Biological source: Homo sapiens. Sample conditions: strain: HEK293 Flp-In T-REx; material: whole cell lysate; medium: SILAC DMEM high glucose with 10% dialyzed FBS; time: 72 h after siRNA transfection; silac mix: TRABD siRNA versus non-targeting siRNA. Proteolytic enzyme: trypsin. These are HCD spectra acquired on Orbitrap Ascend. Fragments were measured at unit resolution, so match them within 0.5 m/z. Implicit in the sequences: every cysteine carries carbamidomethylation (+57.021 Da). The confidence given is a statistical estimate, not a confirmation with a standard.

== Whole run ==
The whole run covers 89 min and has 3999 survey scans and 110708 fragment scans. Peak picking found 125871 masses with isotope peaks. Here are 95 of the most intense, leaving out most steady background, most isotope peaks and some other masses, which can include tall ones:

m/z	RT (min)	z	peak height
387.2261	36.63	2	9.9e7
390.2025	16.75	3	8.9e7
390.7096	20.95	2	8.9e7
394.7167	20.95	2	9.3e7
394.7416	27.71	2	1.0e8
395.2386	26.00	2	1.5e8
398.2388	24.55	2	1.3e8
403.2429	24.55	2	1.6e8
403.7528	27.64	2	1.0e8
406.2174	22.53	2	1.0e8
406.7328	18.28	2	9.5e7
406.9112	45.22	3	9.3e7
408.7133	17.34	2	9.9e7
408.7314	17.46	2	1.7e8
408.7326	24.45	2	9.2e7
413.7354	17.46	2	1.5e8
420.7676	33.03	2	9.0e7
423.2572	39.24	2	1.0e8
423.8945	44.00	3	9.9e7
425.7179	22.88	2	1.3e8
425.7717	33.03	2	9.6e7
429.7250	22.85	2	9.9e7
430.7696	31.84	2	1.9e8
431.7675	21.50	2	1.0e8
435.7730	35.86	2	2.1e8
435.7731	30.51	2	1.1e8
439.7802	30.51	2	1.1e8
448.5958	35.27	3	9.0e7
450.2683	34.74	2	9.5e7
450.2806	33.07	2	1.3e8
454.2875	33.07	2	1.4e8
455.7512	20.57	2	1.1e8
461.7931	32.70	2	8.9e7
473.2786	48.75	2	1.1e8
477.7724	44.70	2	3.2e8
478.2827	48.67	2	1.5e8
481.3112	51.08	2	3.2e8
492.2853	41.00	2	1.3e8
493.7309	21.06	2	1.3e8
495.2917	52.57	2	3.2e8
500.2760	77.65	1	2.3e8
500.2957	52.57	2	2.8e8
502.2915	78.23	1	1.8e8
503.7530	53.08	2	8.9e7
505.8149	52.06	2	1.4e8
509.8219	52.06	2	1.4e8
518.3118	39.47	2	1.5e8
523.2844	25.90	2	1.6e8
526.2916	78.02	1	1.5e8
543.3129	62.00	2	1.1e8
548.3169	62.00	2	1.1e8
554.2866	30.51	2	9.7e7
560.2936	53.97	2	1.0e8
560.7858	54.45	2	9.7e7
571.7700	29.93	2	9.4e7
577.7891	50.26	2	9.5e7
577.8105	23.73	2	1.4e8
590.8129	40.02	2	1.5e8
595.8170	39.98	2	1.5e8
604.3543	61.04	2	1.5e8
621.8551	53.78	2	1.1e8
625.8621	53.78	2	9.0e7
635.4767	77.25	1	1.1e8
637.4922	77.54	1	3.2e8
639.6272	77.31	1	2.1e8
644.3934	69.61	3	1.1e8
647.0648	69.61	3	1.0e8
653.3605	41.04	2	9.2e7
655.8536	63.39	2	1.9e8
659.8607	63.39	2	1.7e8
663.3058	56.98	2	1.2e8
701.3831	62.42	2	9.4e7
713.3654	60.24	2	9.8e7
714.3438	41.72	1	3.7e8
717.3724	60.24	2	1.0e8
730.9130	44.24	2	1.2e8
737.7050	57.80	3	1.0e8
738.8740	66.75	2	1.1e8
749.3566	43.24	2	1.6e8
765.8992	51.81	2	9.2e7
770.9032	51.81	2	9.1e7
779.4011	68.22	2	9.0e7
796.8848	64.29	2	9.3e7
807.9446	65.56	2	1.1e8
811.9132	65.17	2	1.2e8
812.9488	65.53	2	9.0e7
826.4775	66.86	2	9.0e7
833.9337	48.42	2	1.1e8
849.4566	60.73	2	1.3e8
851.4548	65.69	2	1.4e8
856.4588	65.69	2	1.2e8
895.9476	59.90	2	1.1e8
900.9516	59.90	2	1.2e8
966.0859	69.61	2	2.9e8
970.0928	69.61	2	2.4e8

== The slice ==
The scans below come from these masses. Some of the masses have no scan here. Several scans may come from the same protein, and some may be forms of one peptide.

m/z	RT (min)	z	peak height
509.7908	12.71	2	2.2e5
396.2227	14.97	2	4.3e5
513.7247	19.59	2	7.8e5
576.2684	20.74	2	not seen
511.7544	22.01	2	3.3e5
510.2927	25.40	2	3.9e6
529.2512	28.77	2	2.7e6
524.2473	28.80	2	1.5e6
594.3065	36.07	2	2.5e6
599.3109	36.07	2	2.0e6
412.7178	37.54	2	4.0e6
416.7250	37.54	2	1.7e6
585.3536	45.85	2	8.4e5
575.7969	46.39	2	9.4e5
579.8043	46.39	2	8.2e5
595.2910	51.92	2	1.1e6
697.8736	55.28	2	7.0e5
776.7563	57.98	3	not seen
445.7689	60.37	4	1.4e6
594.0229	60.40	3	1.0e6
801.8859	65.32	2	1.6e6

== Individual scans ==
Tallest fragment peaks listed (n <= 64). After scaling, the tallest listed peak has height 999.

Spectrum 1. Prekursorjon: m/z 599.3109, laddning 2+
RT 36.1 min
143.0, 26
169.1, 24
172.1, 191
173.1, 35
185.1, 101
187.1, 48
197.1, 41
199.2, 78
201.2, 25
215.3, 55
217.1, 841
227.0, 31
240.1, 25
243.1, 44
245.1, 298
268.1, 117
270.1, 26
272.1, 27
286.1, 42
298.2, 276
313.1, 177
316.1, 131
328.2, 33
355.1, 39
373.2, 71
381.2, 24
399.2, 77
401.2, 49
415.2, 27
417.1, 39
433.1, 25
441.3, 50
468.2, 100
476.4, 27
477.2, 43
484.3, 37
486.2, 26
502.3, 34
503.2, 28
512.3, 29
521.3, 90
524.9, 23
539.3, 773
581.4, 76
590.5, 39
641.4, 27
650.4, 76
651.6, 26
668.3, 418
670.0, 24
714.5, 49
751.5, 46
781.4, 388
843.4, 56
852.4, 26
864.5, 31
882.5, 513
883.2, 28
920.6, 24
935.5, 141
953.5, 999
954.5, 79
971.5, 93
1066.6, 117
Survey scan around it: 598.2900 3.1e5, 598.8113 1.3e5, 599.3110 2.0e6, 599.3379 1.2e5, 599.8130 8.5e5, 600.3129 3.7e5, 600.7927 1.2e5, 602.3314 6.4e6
Peptide candidates:
1. MLATLEPEQR[Label:13C(6)15N(4)] (0.99)
Source protein: Delta-1-pyrroline-5-carboxylate synthase (ALDH18A1, P54886)
Fragment ions: 185.1 y1; 217.1 a2; 245.1 b2; 298.2 b3-H2O; 313.1 y2; 316.1 b3; 399.2 b4-H2O; 417.1 b4; 468.2 y8-H2O^2; 477.2 y8^2; 502.3 a5; 512.3 b5-H2O; 521.3 y4-H2O; 539.3 y4; 641.4 b6-H2O; 650.4 y5-H2O; 651.6 y5-H2O 13C; 668.3 y5; 781.4 y6; 864.5 y7-H2O; 882.5 y7; 935.5 y8-H2O; 953.5 y8; 954.5 y8 13C; 1066.6 y9

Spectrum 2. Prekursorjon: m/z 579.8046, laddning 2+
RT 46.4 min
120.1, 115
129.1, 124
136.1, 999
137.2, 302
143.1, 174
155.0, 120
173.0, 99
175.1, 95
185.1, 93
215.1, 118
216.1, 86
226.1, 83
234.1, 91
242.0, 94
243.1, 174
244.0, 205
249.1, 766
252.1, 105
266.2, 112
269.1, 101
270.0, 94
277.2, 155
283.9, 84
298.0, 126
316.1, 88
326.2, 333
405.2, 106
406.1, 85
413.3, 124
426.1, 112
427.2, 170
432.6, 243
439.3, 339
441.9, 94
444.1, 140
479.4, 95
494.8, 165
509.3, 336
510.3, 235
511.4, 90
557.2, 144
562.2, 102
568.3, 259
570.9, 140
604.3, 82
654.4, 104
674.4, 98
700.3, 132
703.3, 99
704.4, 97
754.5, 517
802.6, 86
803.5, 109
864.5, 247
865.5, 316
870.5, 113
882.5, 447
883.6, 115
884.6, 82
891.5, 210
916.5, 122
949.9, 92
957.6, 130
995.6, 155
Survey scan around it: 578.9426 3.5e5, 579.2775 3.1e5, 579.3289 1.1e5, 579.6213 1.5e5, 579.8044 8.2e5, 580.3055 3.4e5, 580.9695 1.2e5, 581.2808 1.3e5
Peptide candidates:
1. YLQWEIGNK[Label:13C(6)15N(2)] (0.99)
Source protein: tRNA methyltransferase 10 homolog C (TRMT10C, Q7L0Y3)
Fragment ions: 155.0 y1; 249.1 a2; 269.1 y2; 277.2 b2; 326.2 y3; 405.2 b3; 439.3 y4; 441.9 y7^2; 568.3 y5; 570.9 p-H2O^2; 703.3 b5-NH3; 754.5 y6; 864.5 y7-H2O; 865.5 y7-NH3; 882.5 y7; 883.6 y7 13C; 995.6 y8

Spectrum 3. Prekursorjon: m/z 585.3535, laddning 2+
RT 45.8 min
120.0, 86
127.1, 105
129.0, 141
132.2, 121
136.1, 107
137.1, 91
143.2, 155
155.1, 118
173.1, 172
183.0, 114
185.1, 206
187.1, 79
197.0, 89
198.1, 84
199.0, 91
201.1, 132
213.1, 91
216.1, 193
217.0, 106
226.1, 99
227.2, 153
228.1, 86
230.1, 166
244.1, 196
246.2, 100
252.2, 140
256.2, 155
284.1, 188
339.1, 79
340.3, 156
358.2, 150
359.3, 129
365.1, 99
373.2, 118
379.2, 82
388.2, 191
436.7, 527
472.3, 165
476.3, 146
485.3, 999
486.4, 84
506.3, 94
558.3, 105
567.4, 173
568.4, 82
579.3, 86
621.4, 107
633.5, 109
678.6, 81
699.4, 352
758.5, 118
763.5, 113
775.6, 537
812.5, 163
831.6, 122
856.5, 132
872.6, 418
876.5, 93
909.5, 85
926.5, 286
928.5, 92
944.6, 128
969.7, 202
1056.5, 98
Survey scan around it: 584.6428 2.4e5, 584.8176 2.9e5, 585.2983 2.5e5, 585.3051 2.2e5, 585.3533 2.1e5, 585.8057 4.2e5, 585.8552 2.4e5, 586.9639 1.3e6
Peptide candidates:
1. EAPPPVLLTPK[Label:13C(6)15N(2)] (0.99)
Source protein: Protein PRRC2A (PRRC2A, P48634)
Fragment ions: 155.1 y1; 173.1 a2; 183.0 b2-H2O; 201.1 b2; 252.2 y2; 436.7 y8^2; 485.3 y9^2; 579.3 y5; 678.6 y6; 758.5 y7-NH3; 775.6 y7; 872.6 y8; 969.7 y9

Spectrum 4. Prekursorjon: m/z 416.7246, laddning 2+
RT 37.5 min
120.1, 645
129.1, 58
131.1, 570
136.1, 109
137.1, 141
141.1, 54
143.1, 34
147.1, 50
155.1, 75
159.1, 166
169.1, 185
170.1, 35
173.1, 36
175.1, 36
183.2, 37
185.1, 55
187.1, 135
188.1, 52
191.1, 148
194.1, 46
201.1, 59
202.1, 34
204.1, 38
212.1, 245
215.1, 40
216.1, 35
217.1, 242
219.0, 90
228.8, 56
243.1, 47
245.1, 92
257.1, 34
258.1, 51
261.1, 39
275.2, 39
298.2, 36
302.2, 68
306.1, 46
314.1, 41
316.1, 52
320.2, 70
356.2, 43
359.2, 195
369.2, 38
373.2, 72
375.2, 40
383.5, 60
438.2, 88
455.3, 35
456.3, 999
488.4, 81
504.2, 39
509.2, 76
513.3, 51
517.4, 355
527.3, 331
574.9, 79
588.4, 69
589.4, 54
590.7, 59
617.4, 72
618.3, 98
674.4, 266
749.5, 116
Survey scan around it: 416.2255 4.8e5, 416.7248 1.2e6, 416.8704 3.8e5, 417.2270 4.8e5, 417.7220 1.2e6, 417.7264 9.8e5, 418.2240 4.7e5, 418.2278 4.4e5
Peptide candidates:
1. SAFAPFGK[Label:13C(6)15N(2)] (0.99)
Source protein: Nucleolysin TIAR (TIAL1, Q01085)
Fragment ions: 120.1 imm. F; 131.1 a2; 137.1 y1-H2O; 141.1 b2-H2O; 155.1 y1; 159.1 b2; 194.1 y2-H2O; 212.1 y2; 306.1 b3; 359.2 y3 or b4-H2O; 438.2 y4-H2O; 456.3 y4; 527.3 y5; 674.4 y6

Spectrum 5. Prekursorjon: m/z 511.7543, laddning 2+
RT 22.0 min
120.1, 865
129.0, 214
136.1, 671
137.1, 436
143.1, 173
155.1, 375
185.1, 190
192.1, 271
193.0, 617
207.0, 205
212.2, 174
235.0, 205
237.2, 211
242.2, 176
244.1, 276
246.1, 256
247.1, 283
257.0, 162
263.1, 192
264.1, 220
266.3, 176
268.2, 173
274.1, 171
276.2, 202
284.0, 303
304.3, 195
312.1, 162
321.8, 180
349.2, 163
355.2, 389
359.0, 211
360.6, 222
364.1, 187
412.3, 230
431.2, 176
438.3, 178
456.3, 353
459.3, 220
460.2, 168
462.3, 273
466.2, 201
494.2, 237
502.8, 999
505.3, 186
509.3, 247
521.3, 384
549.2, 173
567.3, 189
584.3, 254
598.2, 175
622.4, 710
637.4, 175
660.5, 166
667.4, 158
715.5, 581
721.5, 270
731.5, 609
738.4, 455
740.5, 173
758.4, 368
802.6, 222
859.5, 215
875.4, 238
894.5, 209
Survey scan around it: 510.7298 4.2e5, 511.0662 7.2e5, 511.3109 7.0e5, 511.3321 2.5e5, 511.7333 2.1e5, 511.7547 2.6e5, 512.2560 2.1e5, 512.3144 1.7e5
Peptide candidates:
1. QYFQTAEK[Label:13C(6)15N(2)] (0.99)
Source protein: Double-strand break repair protein MRE11 (MRE11, P49959)
Fragment ions: 120.1 imm. F; 136.1 imm. Y; 155.1 y1; 264.1 a2; 274.1 b2-H2O; 284.0 y2; 355.2 y3; 438.3 y4-H2O; 456.3 y4; 502.8 p-H2O^2; 549.2 b4-H2O; 567.3 b4; 584.3 y5; 731.5 y6; 894.5 y7

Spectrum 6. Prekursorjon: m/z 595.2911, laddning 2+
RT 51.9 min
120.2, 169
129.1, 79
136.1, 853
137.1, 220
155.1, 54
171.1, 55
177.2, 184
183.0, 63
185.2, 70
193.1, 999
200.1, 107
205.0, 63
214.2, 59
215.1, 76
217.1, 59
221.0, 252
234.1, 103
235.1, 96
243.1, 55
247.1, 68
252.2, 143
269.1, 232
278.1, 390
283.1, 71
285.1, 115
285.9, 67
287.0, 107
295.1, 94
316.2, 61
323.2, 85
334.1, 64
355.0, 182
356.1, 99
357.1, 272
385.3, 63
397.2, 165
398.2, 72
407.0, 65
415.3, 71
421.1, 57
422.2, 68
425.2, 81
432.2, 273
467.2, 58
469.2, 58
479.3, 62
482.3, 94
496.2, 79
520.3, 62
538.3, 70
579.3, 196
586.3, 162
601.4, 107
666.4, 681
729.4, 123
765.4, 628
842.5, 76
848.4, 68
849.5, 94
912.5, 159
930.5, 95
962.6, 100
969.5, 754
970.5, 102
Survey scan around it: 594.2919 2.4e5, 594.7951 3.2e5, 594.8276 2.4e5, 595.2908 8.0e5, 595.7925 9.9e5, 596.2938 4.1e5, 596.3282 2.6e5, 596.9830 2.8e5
Peptide candidates:
1. GYGFVSFYNK[Label:13C(6)15N(2)] (0.99)
Source protein: Nucleolysin TIAR (TIAL1, Q01085)
Fragment ions: 120.2 imm. F; 136.1 imm. Y; 155.1 y1; 193.1 a2; 221.0 b2; 252.2 y2-NH3; 269.1 y2; 278.1 b3; 397.2 a4; 415.3 y3-NH3; 425.2 b4; 432.2 y3; 579.3 y4; 586.3 p-H2O^2; 666.4 y5; 765.4 y6; 912.5 y7; 969.5 y8; 970.5 y8 13C

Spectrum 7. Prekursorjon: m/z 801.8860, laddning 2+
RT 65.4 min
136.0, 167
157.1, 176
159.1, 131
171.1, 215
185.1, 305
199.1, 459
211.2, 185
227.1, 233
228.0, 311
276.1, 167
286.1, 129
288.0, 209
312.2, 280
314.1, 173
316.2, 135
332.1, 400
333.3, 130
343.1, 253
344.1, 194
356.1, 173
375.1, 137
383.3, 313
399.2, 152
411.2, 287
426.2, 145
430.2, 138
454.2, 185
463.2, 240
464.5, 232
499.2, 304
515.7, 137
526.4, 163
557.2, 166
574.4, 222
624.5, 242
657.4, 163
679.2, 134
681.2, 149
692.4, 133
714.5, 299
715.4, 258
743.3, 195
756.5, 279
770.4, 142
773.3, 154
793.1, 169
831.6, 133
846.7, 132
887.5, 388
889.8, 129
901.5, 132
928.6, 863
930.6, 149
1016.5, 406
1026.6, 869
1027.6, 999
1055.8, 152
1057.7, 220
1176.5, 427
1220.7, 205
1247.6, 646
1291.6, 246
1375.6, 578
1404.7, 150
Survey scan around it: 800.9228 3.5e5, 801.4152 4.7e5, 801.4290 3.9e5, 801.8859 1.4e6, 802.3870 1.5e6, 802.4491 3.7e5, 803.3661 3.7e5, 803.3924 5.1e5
Peptide candidates:
1. VQQACEMVMDILR[Label:13C(6)15N(4)] (0.99)
Source protein: Far upstream element-binding protein 2 (KHSRP, Q92945)
Fragment ions: 185.1 y1; 211.2 b2-NH3; 228.0 b2; 356.1 b3; 399.2 a4; 411.2 y3; 526.4 y4; 624.5 y10^2; 657.4 y5; 756.5 y6; 793.1 p-H2O^2; 887.5 y7; 1016.5 y8; 1176.5 y9; 1247.6 y10; 1375.6 y11

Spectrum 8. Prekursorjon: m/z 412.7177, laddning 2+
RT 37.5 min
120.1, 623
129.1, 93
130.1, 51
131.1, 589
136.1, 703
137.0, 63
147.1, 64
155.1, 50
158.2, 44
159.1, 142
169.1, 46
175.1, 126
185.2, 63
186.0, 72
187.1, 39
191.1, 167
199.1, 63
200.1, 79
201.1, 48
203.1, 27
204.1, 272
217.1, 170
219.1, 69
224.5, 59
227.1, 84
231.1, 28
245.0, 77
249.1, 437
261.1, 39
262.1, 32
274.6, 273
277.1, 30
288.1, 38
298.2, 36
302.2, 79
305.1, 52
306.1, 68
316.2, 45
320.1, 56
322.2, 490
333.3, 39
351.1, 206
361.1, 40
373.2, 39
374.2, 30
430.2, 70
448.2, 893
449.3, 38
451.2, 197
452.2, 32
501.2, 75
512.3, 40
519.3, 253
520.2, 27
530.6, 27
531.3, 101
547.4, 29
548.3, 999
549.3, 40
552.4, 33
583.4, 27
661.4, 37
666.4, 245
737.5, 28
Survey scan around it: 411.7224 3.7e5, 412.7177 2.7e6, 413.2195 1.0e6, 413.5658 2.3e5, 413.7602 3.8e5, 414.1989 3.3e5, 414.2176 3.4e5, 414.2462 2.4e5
Against scan 4, the neutral mass is about 8.01 Da lighter. The peaks in common include scan 4's b2 and b3. Shifted by that mass: scan 4's y1 to 147.1, y2 to 204.1, y4 to 448.2, y5 to 519.3, y6 to 666.4.
Peptide candidates:
1. SAFAPFGK (0.99)
Source protein: Nucleolysin TIAR (TIAL1, Q01085)
Fragment ions: 120.1 imm. F; 129.1 y1-H2O; 131.1 a2; 147.1 y1; 159.1 b2; 204.1 y2; 288.1 b3-H2O; 306.1 b3; 351.1 y3; 448.2 y4; 449.3 y4 13C; 519.3 y5; 520.2 y5 13C; 666.4 y6; 737.5 y7

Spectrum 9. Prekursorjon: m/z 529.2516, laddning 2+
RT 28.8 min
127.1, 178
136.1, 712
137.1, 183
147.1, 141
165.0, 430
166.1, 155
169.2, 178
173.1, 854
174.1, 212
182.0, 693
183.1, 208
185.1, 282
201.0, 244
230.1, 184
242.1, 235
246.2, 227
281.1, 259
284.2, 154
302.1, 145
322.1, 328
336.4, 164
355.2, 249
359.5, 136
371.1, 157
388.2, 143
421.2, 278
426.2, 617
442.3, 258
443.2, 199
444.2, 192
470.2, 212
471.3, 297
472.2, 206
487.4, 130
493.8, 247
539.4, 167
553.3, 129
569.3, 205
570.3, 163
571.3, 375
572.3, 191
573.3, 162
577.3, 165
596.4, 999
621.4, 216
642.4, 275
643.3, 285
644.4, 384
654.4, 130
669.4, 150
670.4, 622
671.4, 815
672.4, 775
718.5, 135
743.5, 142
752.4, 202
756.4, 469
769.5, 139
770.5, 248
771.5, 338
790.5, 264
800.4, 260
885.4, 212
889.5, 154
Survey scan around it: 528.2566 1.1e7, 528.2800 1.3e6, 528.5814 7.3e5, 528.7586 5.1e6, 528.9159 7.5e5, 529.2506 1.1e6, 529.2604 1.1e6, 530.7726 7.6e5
Peptide candidates:
1. GDECGLALGR[Label:13C(6)15N(4)] (0.99)
Source protein: Delta-1-pyrroline-5-carboxylate synthase (ALDH18A1, P54886)
Fragment ions: 173.1 b2; 185.1 y1; 242.1 y2; 302.1 b3; 355.2 y3; 426.2 y4; 539.4 y5; 596.4 y6; 756.4 y7; 885.4 y8

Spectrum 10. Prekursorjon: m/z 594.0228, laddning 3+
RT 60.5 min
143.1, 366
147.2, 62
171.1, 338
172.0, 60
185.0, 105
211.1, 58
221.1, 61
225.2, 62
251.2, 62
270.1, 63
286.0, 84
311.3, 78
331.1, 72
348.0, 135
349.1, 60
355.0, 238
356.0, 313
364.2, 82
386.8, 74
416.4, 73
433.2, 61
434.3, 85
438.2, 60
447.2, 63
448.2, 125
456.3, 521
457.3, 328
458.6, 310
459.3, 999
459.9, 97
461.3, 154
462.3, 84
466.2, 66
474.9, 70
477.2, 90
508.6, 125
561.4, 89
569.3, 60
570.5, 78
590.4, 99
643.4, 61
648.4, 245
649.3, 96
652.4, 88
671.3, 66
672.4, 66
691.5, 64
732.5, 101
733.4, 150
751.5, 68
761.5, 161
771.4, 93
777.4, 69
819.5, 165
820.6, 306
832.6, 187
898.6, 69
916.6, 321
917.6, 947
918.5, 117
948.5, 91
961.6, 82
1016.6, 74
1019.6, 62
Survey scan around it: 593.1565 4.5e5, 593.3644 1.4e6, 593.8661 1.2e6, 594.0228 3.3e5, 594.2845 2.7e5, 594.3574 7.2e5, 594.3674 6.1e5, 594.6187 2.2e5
Peptide candidates:
1. ILHLLTQEALSIHGVK[Label:13C(6)15N(2)] (0.99)
Source protein: Delta-1-pyrroline-5-carboxylate synthase (ALDH18A1, P54886)
Fragment ions: 311.3 y3; 364.2 b3; 448.2 y4; 459.3 b4-H2O; 474.9 b8^2; 477.2 b4; 561.4 y5; 590.4 b5; 643.4 y12-H2O^2; 648.4 y6; 649.3 y6 13C; 652.4 y12^2; 691.5 b6; 761.5 y7; 777.4 y14^2; 819.5 b7; 832.6 y8; 948.5 b8; 961.6 y9; 1019.6 b9

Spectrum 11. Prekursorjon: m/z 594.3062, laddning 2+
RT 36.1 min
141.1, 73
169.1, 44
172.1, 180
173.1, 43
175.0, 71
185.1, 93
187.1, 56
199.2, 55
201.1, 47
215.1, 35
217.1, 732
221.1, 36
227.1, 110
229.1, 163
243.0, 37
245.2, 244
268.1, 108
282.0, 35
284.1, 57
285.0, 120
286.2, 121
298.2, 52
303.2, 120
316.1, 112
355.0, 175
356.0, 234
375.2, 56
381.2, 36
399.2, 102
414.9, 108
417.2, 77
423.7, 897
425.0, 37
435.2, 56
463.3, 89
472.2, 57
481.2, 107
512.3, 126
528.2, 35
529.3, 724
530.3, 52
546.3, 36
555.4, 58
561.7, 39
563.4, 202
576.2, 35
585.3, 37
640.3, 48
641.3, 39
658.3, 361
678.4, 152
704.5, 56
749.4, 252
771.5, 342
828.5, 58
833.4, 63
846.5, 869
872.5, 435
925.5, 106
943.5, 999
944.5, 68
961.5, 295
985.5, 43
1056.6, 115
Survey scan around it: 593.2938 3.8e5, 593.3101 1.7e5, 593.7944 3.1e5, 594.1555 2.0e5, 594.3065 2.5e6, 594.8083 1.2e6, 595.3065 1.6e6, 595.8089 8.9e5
Compared with scan 1, this peptide measures about 10.01 Da lighter. The peaks in common include scan 1's b2, b3 and b4. Shifted by that mass: scan 1's y1 to 175.0, y2 to 303.2, y4 to 529.3, y5 to 658.3, y6 to 771.5.
Peptide candidates:
1. MLATLEPEQR (0.99)
Source protein: Delta-1-pyrroline-5-carboxylate synthase (ALDH18A1, P54886)
Fragment ions: 175.0 y1; 217.1 a2; 227.1 b2-H2O; 245.2 b2; 286.2 y2-NH3; 298.2 b3-H2O; 303.2 y2; 316.1 b3; 399.2 b4-H2O; 417.2 b4; 463.3 y8-H2O^2; 472.2 y8^2; 512.3 b5-H2O or y4-NH3; 529.3 y4; 530.3 b5; 585.3 p-H2O^2; 640.3 y5-H2O; 658.3 y5; 771.5 y6; 872.5 y7; 925.5 y8-H2O; 943.5 y8; 944.5 y8 13C; 985.5 a9; 1056.6 y9

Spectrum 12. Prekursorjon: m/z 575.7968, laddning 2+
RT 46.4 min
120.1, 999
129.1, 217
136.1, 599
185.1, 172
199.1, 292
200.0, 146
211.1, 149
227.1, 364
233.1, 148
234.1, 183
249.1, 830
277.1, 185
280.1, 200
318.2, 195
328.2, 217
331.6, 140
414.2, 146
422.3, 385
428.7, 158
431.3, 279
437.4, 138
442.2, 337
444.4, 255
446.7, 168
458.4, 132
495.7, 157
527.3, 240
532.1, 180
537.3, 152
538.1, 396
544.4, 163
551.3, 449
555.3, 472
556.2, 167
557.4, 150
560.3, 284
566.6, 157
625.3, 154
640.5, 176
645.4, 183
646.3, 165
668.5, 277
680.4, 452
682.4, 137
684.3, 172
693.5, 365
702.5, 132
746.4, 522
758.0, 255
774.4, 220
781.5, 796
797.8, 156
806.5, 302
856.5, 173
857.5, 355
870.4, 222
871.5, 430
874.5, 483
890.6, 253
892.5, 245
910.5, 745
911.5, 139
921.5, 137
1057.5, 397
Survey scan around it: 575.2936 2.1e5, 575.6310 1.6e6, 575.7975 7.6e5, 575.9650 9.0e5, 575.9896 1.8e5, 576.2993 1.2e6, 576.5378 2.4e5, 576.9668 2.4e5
Against scan 2, this peptide measures about 8.02 Da lighter. Shared peaks include scan 2's b2. Shifted by that mass: that scan's y3 to 318.2, y4 to 431.3, y5 to 560.3, y6 to 746.4, y7 to 874.5.
Peptide candidates:
1. YLQWEIGNK (0.99)
Source protein: tRNA methyltransferase 10 homolog C (TRMT10C, Q7L0Y3)
Fragment ions: 129.1 y1-H2O; 249.1 a2; 277.1 b2; 318.2 y3; 414.2 y4-NH3; 431.3 y4; 560.3 y5; 566.6 p-H2O^2; 702.5 b5-H2O; 746.4 y6; 856.5 y7-H2O; 874.5 y7; 890.6 b7

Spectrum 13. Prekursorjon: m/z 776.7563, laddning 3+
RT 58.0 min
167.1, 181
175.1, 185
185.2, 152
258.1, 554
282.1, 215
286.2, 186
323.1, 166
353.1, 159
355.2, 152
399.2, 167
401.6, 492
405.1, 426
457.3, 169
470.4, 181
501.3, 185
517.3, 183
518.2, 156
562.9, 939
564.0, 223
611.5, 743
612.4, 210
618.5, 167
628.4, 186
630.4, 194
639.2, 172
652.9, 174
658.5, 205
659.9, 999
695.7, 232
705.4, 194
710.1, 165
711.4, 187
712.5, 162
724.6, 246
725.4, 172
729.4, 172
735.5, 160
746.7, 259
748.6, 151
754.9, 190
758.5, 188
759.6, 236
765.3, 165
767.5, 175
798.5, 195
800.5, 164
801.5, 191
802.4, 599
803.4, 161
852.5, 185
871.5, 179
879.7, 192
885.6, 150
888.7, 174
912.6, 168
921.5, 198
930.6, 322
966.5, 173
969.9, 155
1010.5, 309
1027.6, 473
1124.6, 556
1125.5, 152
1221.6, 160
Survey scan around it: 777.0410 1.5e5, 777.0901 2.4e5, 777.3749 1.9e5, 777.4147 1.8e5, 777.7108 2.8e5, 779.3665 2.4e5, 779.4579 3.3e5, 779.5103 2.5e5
Peptide candidates:
1. EGTLTQVPLAPPPPGAPPSPAPAR[Label:13C(6)15N(4)] (0.98)
Source protein: Protein PRRC2A (PRRC2A, P48634)
Fragment ions: 185.2 y1; 562.9 y12^2; 611.5 y13^2; 630.4 b6; 659.9 y14^2; 695.7 y15^2; 705.4 y7; 711.4 b7-H2O; 729.4 b7; 798.5 a8; 800.5 y17^2; 802.4 y8; 803.4 y8 13C; 930.6 y10; 1010.5 b10; 1027.6 y11; 1124.6 y12; 1125.5 y12 13C; 1221.6 y13

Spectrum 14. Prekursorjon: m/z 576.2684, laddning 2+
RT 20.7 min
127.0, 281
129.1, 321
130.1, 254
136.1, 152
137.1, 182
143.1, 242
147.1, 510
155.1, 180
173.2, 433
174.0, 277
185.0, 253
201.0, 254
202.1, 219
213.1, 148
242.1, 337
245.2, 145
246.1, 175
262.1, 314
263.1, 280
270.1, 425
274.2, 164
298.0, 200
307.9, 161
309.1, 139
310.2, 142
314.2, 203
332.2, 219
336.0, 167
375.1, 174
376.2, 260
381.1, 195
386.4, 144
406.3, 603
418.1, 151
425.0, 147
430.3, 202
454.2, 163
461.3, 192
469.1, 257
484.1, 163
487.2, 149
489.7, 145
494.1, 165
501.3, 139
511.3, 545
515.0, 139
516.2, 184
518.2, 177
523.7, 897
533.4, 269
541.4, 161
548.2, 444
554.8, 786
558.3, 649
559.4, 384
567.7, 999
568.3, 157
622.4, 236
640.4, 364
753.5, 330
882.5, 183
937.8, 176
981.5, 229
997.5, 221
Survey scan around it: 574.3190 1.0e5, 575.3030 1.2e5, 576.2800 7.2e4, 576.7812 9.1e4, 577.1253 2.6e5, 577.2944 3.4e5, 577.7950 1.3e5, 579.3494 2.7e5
Peptide candidates:
1. GPDELEGPDSK[Label:13C(6)15N(2)] (0.99)
Source protein: Protein PRRC2A (PRRC2A, P48634)
Fragment ions: 127.0 a2; 137.1 b2-H2O or y1-H2O; 155.1 b2 or y1; 242.1 y2 or a3; 270.1 b3; 381.1 b4-H2O; 454.2 y4; 511.3 y5; 548.2 y10^2; 567.7 p-H2O^2; 640.4 y6; 753.5 y7; 882.5 y8; 997.5 y9 or b10

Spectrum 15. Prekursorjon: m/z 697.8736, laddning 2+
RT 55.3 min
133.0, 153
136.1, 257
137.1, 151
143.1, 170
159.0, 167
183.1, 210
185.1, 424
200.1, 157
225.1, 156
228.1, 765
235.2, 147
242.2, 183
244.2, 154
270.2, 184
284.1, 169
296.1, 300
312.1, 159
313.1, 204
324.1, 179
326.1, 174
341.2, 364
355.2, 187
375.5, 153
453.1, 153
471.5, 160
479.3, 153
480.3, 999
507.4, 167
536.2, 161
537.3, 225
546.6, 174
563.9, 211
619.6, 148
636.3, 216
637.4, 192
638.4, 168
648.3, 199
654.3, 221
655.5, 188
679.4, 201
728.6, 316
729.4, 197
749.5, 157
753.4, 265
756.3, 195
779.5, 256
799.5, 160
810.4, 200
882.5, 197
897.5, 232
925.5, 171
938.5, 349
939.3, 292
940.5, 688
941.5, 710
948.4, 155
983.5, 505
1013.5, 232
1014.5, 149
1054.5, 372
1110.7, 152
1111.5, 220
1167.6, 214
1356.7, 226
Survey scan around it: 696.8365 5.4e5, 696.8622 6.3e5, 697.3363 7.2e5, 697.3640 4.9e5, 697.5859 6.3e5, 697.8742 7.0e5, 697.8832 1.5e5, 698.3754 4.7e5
Peptide candidates:
1. LNLATECLPLDK[Label:13C(6)15N(2)] (0.99)
Source protein: tRNA methyltransferase 10 homolog C (TRMT10C, Q7L0Y3)
Fragment ions: 200.1 a2; 228.1 b2; 270.2 y2; 341.2 b3; 480.3 y4; 753.4 y6; 882.5 y7; 897.5 b8-H2O; 983.5 y8; 1054.5 y9; 1167.6 y10

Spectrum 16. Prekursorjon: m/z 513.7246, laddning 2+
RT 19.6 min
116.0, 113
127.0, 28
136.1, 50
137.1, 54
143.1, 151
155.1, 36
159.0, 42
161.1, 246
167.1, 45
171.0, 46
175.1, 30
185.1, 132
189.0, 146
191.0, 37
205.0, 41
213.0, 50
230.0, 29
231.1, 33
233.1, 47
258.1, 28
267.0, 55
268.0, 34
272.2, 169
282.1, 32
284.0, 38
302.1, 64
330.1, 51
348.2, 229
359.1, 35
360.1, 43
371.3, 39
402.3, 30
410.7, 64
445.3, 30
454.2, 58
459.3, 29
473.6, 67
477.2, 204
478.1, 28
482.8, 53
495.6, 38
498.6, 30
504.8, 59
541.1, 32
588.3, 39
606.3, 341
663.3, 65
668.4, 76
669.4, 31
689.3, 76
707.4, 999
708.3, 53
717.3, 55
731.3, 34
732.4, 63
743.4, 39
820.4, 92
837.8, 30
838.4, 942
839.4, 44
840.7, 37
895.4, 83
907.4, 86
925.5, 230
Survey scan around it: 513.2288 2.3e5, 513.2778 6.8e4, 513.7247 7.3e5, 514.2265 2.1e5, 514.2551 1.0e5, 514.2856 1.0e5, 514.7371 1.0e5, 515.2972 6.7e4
Peptide candidates:
1. TSMTEEYR[Label:13C(6)15N(4)] (0.99)
Source protein: Far upstream element-binding protein 2 (KHSRP, Q92945)
Fragment ions: 136.1 imm. Y; 161.1 a2; 167.1 y1-H2O; 171.0 b2-H2O; 185.1 y1; 189.0 b2; 302.1 b3-H2O; 348.2 y2; 459.3 y3-H2O; 477.2 y3; 478.1 y3 13C; 588.3 y4-H2O; 606.3 y4; 689.3 y5-H2O; 707.4 y5; 708.3 y5 13C; 820.4 y6-H2O; 838.4 y6; 839.4 y6 13C; 907.4 y7-H2O; 925.5 y7

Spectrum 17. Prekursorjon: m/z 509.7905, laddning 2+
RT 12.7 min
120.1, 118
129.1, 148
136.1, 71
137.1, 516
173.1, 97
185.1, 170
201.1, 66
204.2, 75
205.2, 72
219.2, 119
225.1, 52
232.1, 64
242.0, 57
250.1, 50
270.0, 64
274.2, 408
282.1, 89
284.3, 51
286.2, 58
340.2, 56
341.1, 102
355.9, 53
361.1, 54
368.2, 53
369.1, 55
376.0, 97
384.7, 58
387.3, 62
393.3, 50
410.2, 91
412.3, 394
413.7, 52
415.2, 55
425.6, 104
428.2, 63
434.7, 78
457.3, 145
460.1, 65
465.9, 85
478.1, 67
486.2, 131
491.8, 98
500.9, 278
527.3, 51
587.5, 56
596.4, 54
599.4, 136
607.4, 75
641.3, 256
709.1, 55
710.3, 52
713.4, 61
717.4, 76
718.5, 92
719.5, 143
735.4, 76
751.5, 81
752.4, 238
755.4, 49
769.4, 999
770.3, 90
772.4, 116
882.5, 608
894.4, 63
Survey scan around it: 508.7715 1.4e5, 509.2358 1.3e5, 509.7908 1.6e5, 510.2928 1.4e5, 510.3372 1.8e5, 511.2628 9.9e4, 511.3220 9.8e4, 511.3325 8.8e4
Peptide candidates:
1. K[Label:13C(6)15N(2)]IQNDAGVR[Label:13C(6)15N(4)] (0.99)
Source protein: Far upstream element-binding protein 2 (KHSRP, Q92945) (or a close relative)
Fragment ions: 185.1 y1; 232.1 b2-H2O; 250.1 b2; 284.3 y2; 341.1 y3; 412.3 y4; 500.9 p-H2O^2; 527.3 y5; 607.4 b5; 641.3 y6; 717.4 b7-H2O; 735.4 b7; 751.5 y7-H2O; 752.4 y7-NH3; 769.4 y7; 770.3 y7 13C; 882.5 y8

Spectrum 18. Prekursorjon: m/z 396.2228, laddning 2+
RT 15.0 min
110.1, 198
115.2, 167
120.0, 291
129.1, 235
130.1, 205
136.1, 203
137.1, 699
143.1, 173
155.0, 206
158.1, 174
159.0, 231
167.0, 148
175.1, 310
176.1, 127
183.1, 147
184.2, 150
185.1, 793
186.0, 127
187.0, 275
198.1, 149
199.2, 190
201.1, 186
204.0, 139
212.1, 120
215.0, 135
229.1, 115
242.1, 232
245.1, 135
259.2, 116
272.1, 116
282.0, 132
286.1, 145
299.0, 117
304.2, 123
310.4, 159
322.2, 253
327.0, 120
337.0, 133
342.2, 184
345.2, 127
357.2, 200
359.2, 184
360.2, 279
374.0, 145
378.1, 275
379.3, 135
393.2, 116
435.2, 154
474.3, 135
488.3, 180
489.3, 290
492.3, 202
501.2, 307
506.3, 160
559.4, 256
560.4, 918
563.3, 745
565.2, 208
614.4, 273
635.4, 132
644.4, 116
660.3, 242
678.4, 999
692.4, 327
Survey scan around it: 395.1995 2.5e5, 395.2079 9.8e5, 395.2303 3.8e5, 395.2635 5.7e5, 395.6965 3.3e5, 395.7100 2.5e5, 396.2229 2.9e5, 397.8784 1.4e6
Peptide candidates:
1. IDGALHR[Label:13C(6)15N(4)] (0.99)
Source protein: tRNA methyltransferase 10 homolog C (TRMT10C, Q7L0Y3)
Fragment ions: 110.1 imm. H; 185.1 y1; 201.1 a2; 229.1 b2; 286.1 b3; 304.2 y2-H2O or b6^2; 322.2 y2; 357.2 b4; 435.2 y3; 506.3 y4; 563.3 y5; 678.4 y6

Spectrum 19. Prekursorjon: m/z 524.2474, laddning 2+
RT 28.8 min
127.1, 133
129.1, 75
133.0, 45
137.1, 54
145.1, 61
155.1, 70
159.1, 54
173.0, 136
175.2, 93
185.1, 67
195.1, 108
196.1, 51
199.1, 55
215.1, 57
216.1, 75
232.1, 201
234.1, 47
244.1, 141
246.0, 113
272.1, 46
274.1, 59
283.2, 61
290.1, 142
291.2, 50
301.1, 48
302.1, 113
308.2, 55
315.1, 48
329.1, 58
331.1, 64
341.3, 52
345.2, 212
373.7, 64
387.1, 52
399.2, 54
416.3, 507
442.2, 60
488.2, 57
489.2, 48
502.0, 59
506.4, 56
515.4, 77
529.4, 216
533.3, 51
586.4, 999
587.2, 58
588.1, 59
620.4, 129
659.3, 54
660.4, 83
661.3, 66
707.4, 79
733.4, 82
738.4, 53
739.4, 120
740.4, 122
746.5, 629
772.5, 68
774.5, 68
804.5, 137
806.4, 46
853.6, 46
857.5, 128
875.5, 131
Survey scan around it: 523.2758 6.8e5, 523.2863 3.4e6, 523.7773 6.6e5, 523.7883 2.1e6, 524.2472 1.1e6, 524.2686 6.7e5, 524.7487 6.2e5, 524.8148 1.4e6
Compared with scan 9, the neutral mass is about 10.01 Da lighter. The peaks in common include that scan's b2 and b3. Shifted by that mass: that scan's y1 to 175.2, y2 to 232.1, y3 to 345.2, y4 to 416.3, y5 to 529.4.
Peptide candidates:
1. GDECGLALGR (0.99)
Source protein: Delta-1-pyrroline-5-carboxylate synthase (ALDH18A1, P54886)
Fragment ions: 145.1 a2; 155.1 b2-H2O; 173.0 b2; 175.2 y1; 215.1 y2-NH3; 232.1 y2; 274.1 a3; 302.1 b3; 345.2 y3; 373.7 y7^2; 416.3 y4; 529.4 y5; 586.4 y6; 587.2 y6 13C; 746.5 y7; 857.5 y8-H2O; 875.5 y8

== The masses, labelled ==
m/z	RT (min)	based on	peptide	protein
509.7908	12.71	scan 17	K[Label:13C(6)15N(2)]IQNDAGVR[Label:13C(6)15N(4)]	KHSRP (or a close relative)
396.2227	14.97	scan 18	IDGALHR[Label:13C(6)15N(4)]	TRMT10C
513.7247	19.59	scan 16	TSMTEEYR[Label:13C(6)15N(4)]	KHSRP
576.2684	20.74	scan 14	GPDELEGPDSK[Label:13C(6)15N(2)]	PRRC2A
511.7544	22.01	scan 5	QYFQTAEK[Label:13C(6)15N(2)]	MRE11
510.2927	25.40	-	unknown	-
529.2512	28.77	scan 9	GDECGLALGR[Label:13C(6)15N(4)]	ALDH18A1
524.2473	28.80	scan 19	GDECGLALGR	ALDH18A1
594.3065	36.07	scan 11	MLATLEPEQR	ALDH18A1
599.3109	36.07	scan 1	MLATLEPEQR[Label:13C(6)15N(4)]	ALDH18A1
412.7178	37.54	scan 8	SAFAPFGK	TIAL1
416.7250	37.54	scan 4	SAFAPFGK[Label:13C(6)15N(2)]	TIAL1
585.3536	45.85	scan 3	EAPPPVLLTPK[Label:13C(6)15N(2)]	PRRC2A
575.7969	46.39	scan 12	YLQWEIGNK	TRMT10C
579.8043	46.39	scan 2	YLQWEIGNK[Label:13C(6)15N(2)]	TRMT10C
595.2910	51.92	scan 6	GYGFVSFYNK[Label:13C(6)15N(2)]	TIAL1
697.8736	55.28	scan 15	LNLATECLPLDK[Label:13C(6)15N(2)]	TRMT10C
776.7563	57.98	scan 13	EGTLTQVPLAPPPPGAPPSPAPAR[Label:13C(6)15N(4)]	PRRC2A
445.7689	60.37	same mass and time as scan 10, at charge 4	ILHLLTQEALSIHGVK[Label:13C(6)15N(2)]	ALDH18A1
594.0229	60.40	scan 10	ILHLLTQEALSIHGVK[Label:13C(6)15N(2)]	ALDH18A1
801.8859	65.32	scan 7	VQQACEMVMDILR[Label:13C(6)15N(4)]	KHSRP

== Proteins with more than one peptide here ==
- Scans 1, 9, 10, 11 and 19: 3 peptides of Delta-1-pyrroline-5-carboxylate synthase (ALDH18A1, P54886). These scans cover residues 85-94, 376-385 and 515-530 of its 795 residues.
- Scans 2, 12, 15 and 18: 3 peptides of tRNA methyltransferase 10 homolog C (TRMT10C, Q7L0Y3). These scans cover residues 250-256 and 329-349 of its 403 residues.
- Scans 3, 13 and 14: 3 peptides of Protein PRRC2A (PRRC2A, P48634). These scans cover residues 214-224, 1129-1152 and 1339-1349 of its 2157 residues.
- Scans 4, 6 and 8: 2 peptides of Nucleolysin TIAR (TIAL1, Q01085). These scans cover residues 115-122 and 139-148 of its 375 residues.
- Scans 7, 16 and 17: 3 peptides of Far upstream element-binding protein 2 (KHSRP, Q92945). These scans cover residues 143-150, 292-304 and 347-355 of its 711 residues. 1 of the peptides could also come from a close relative.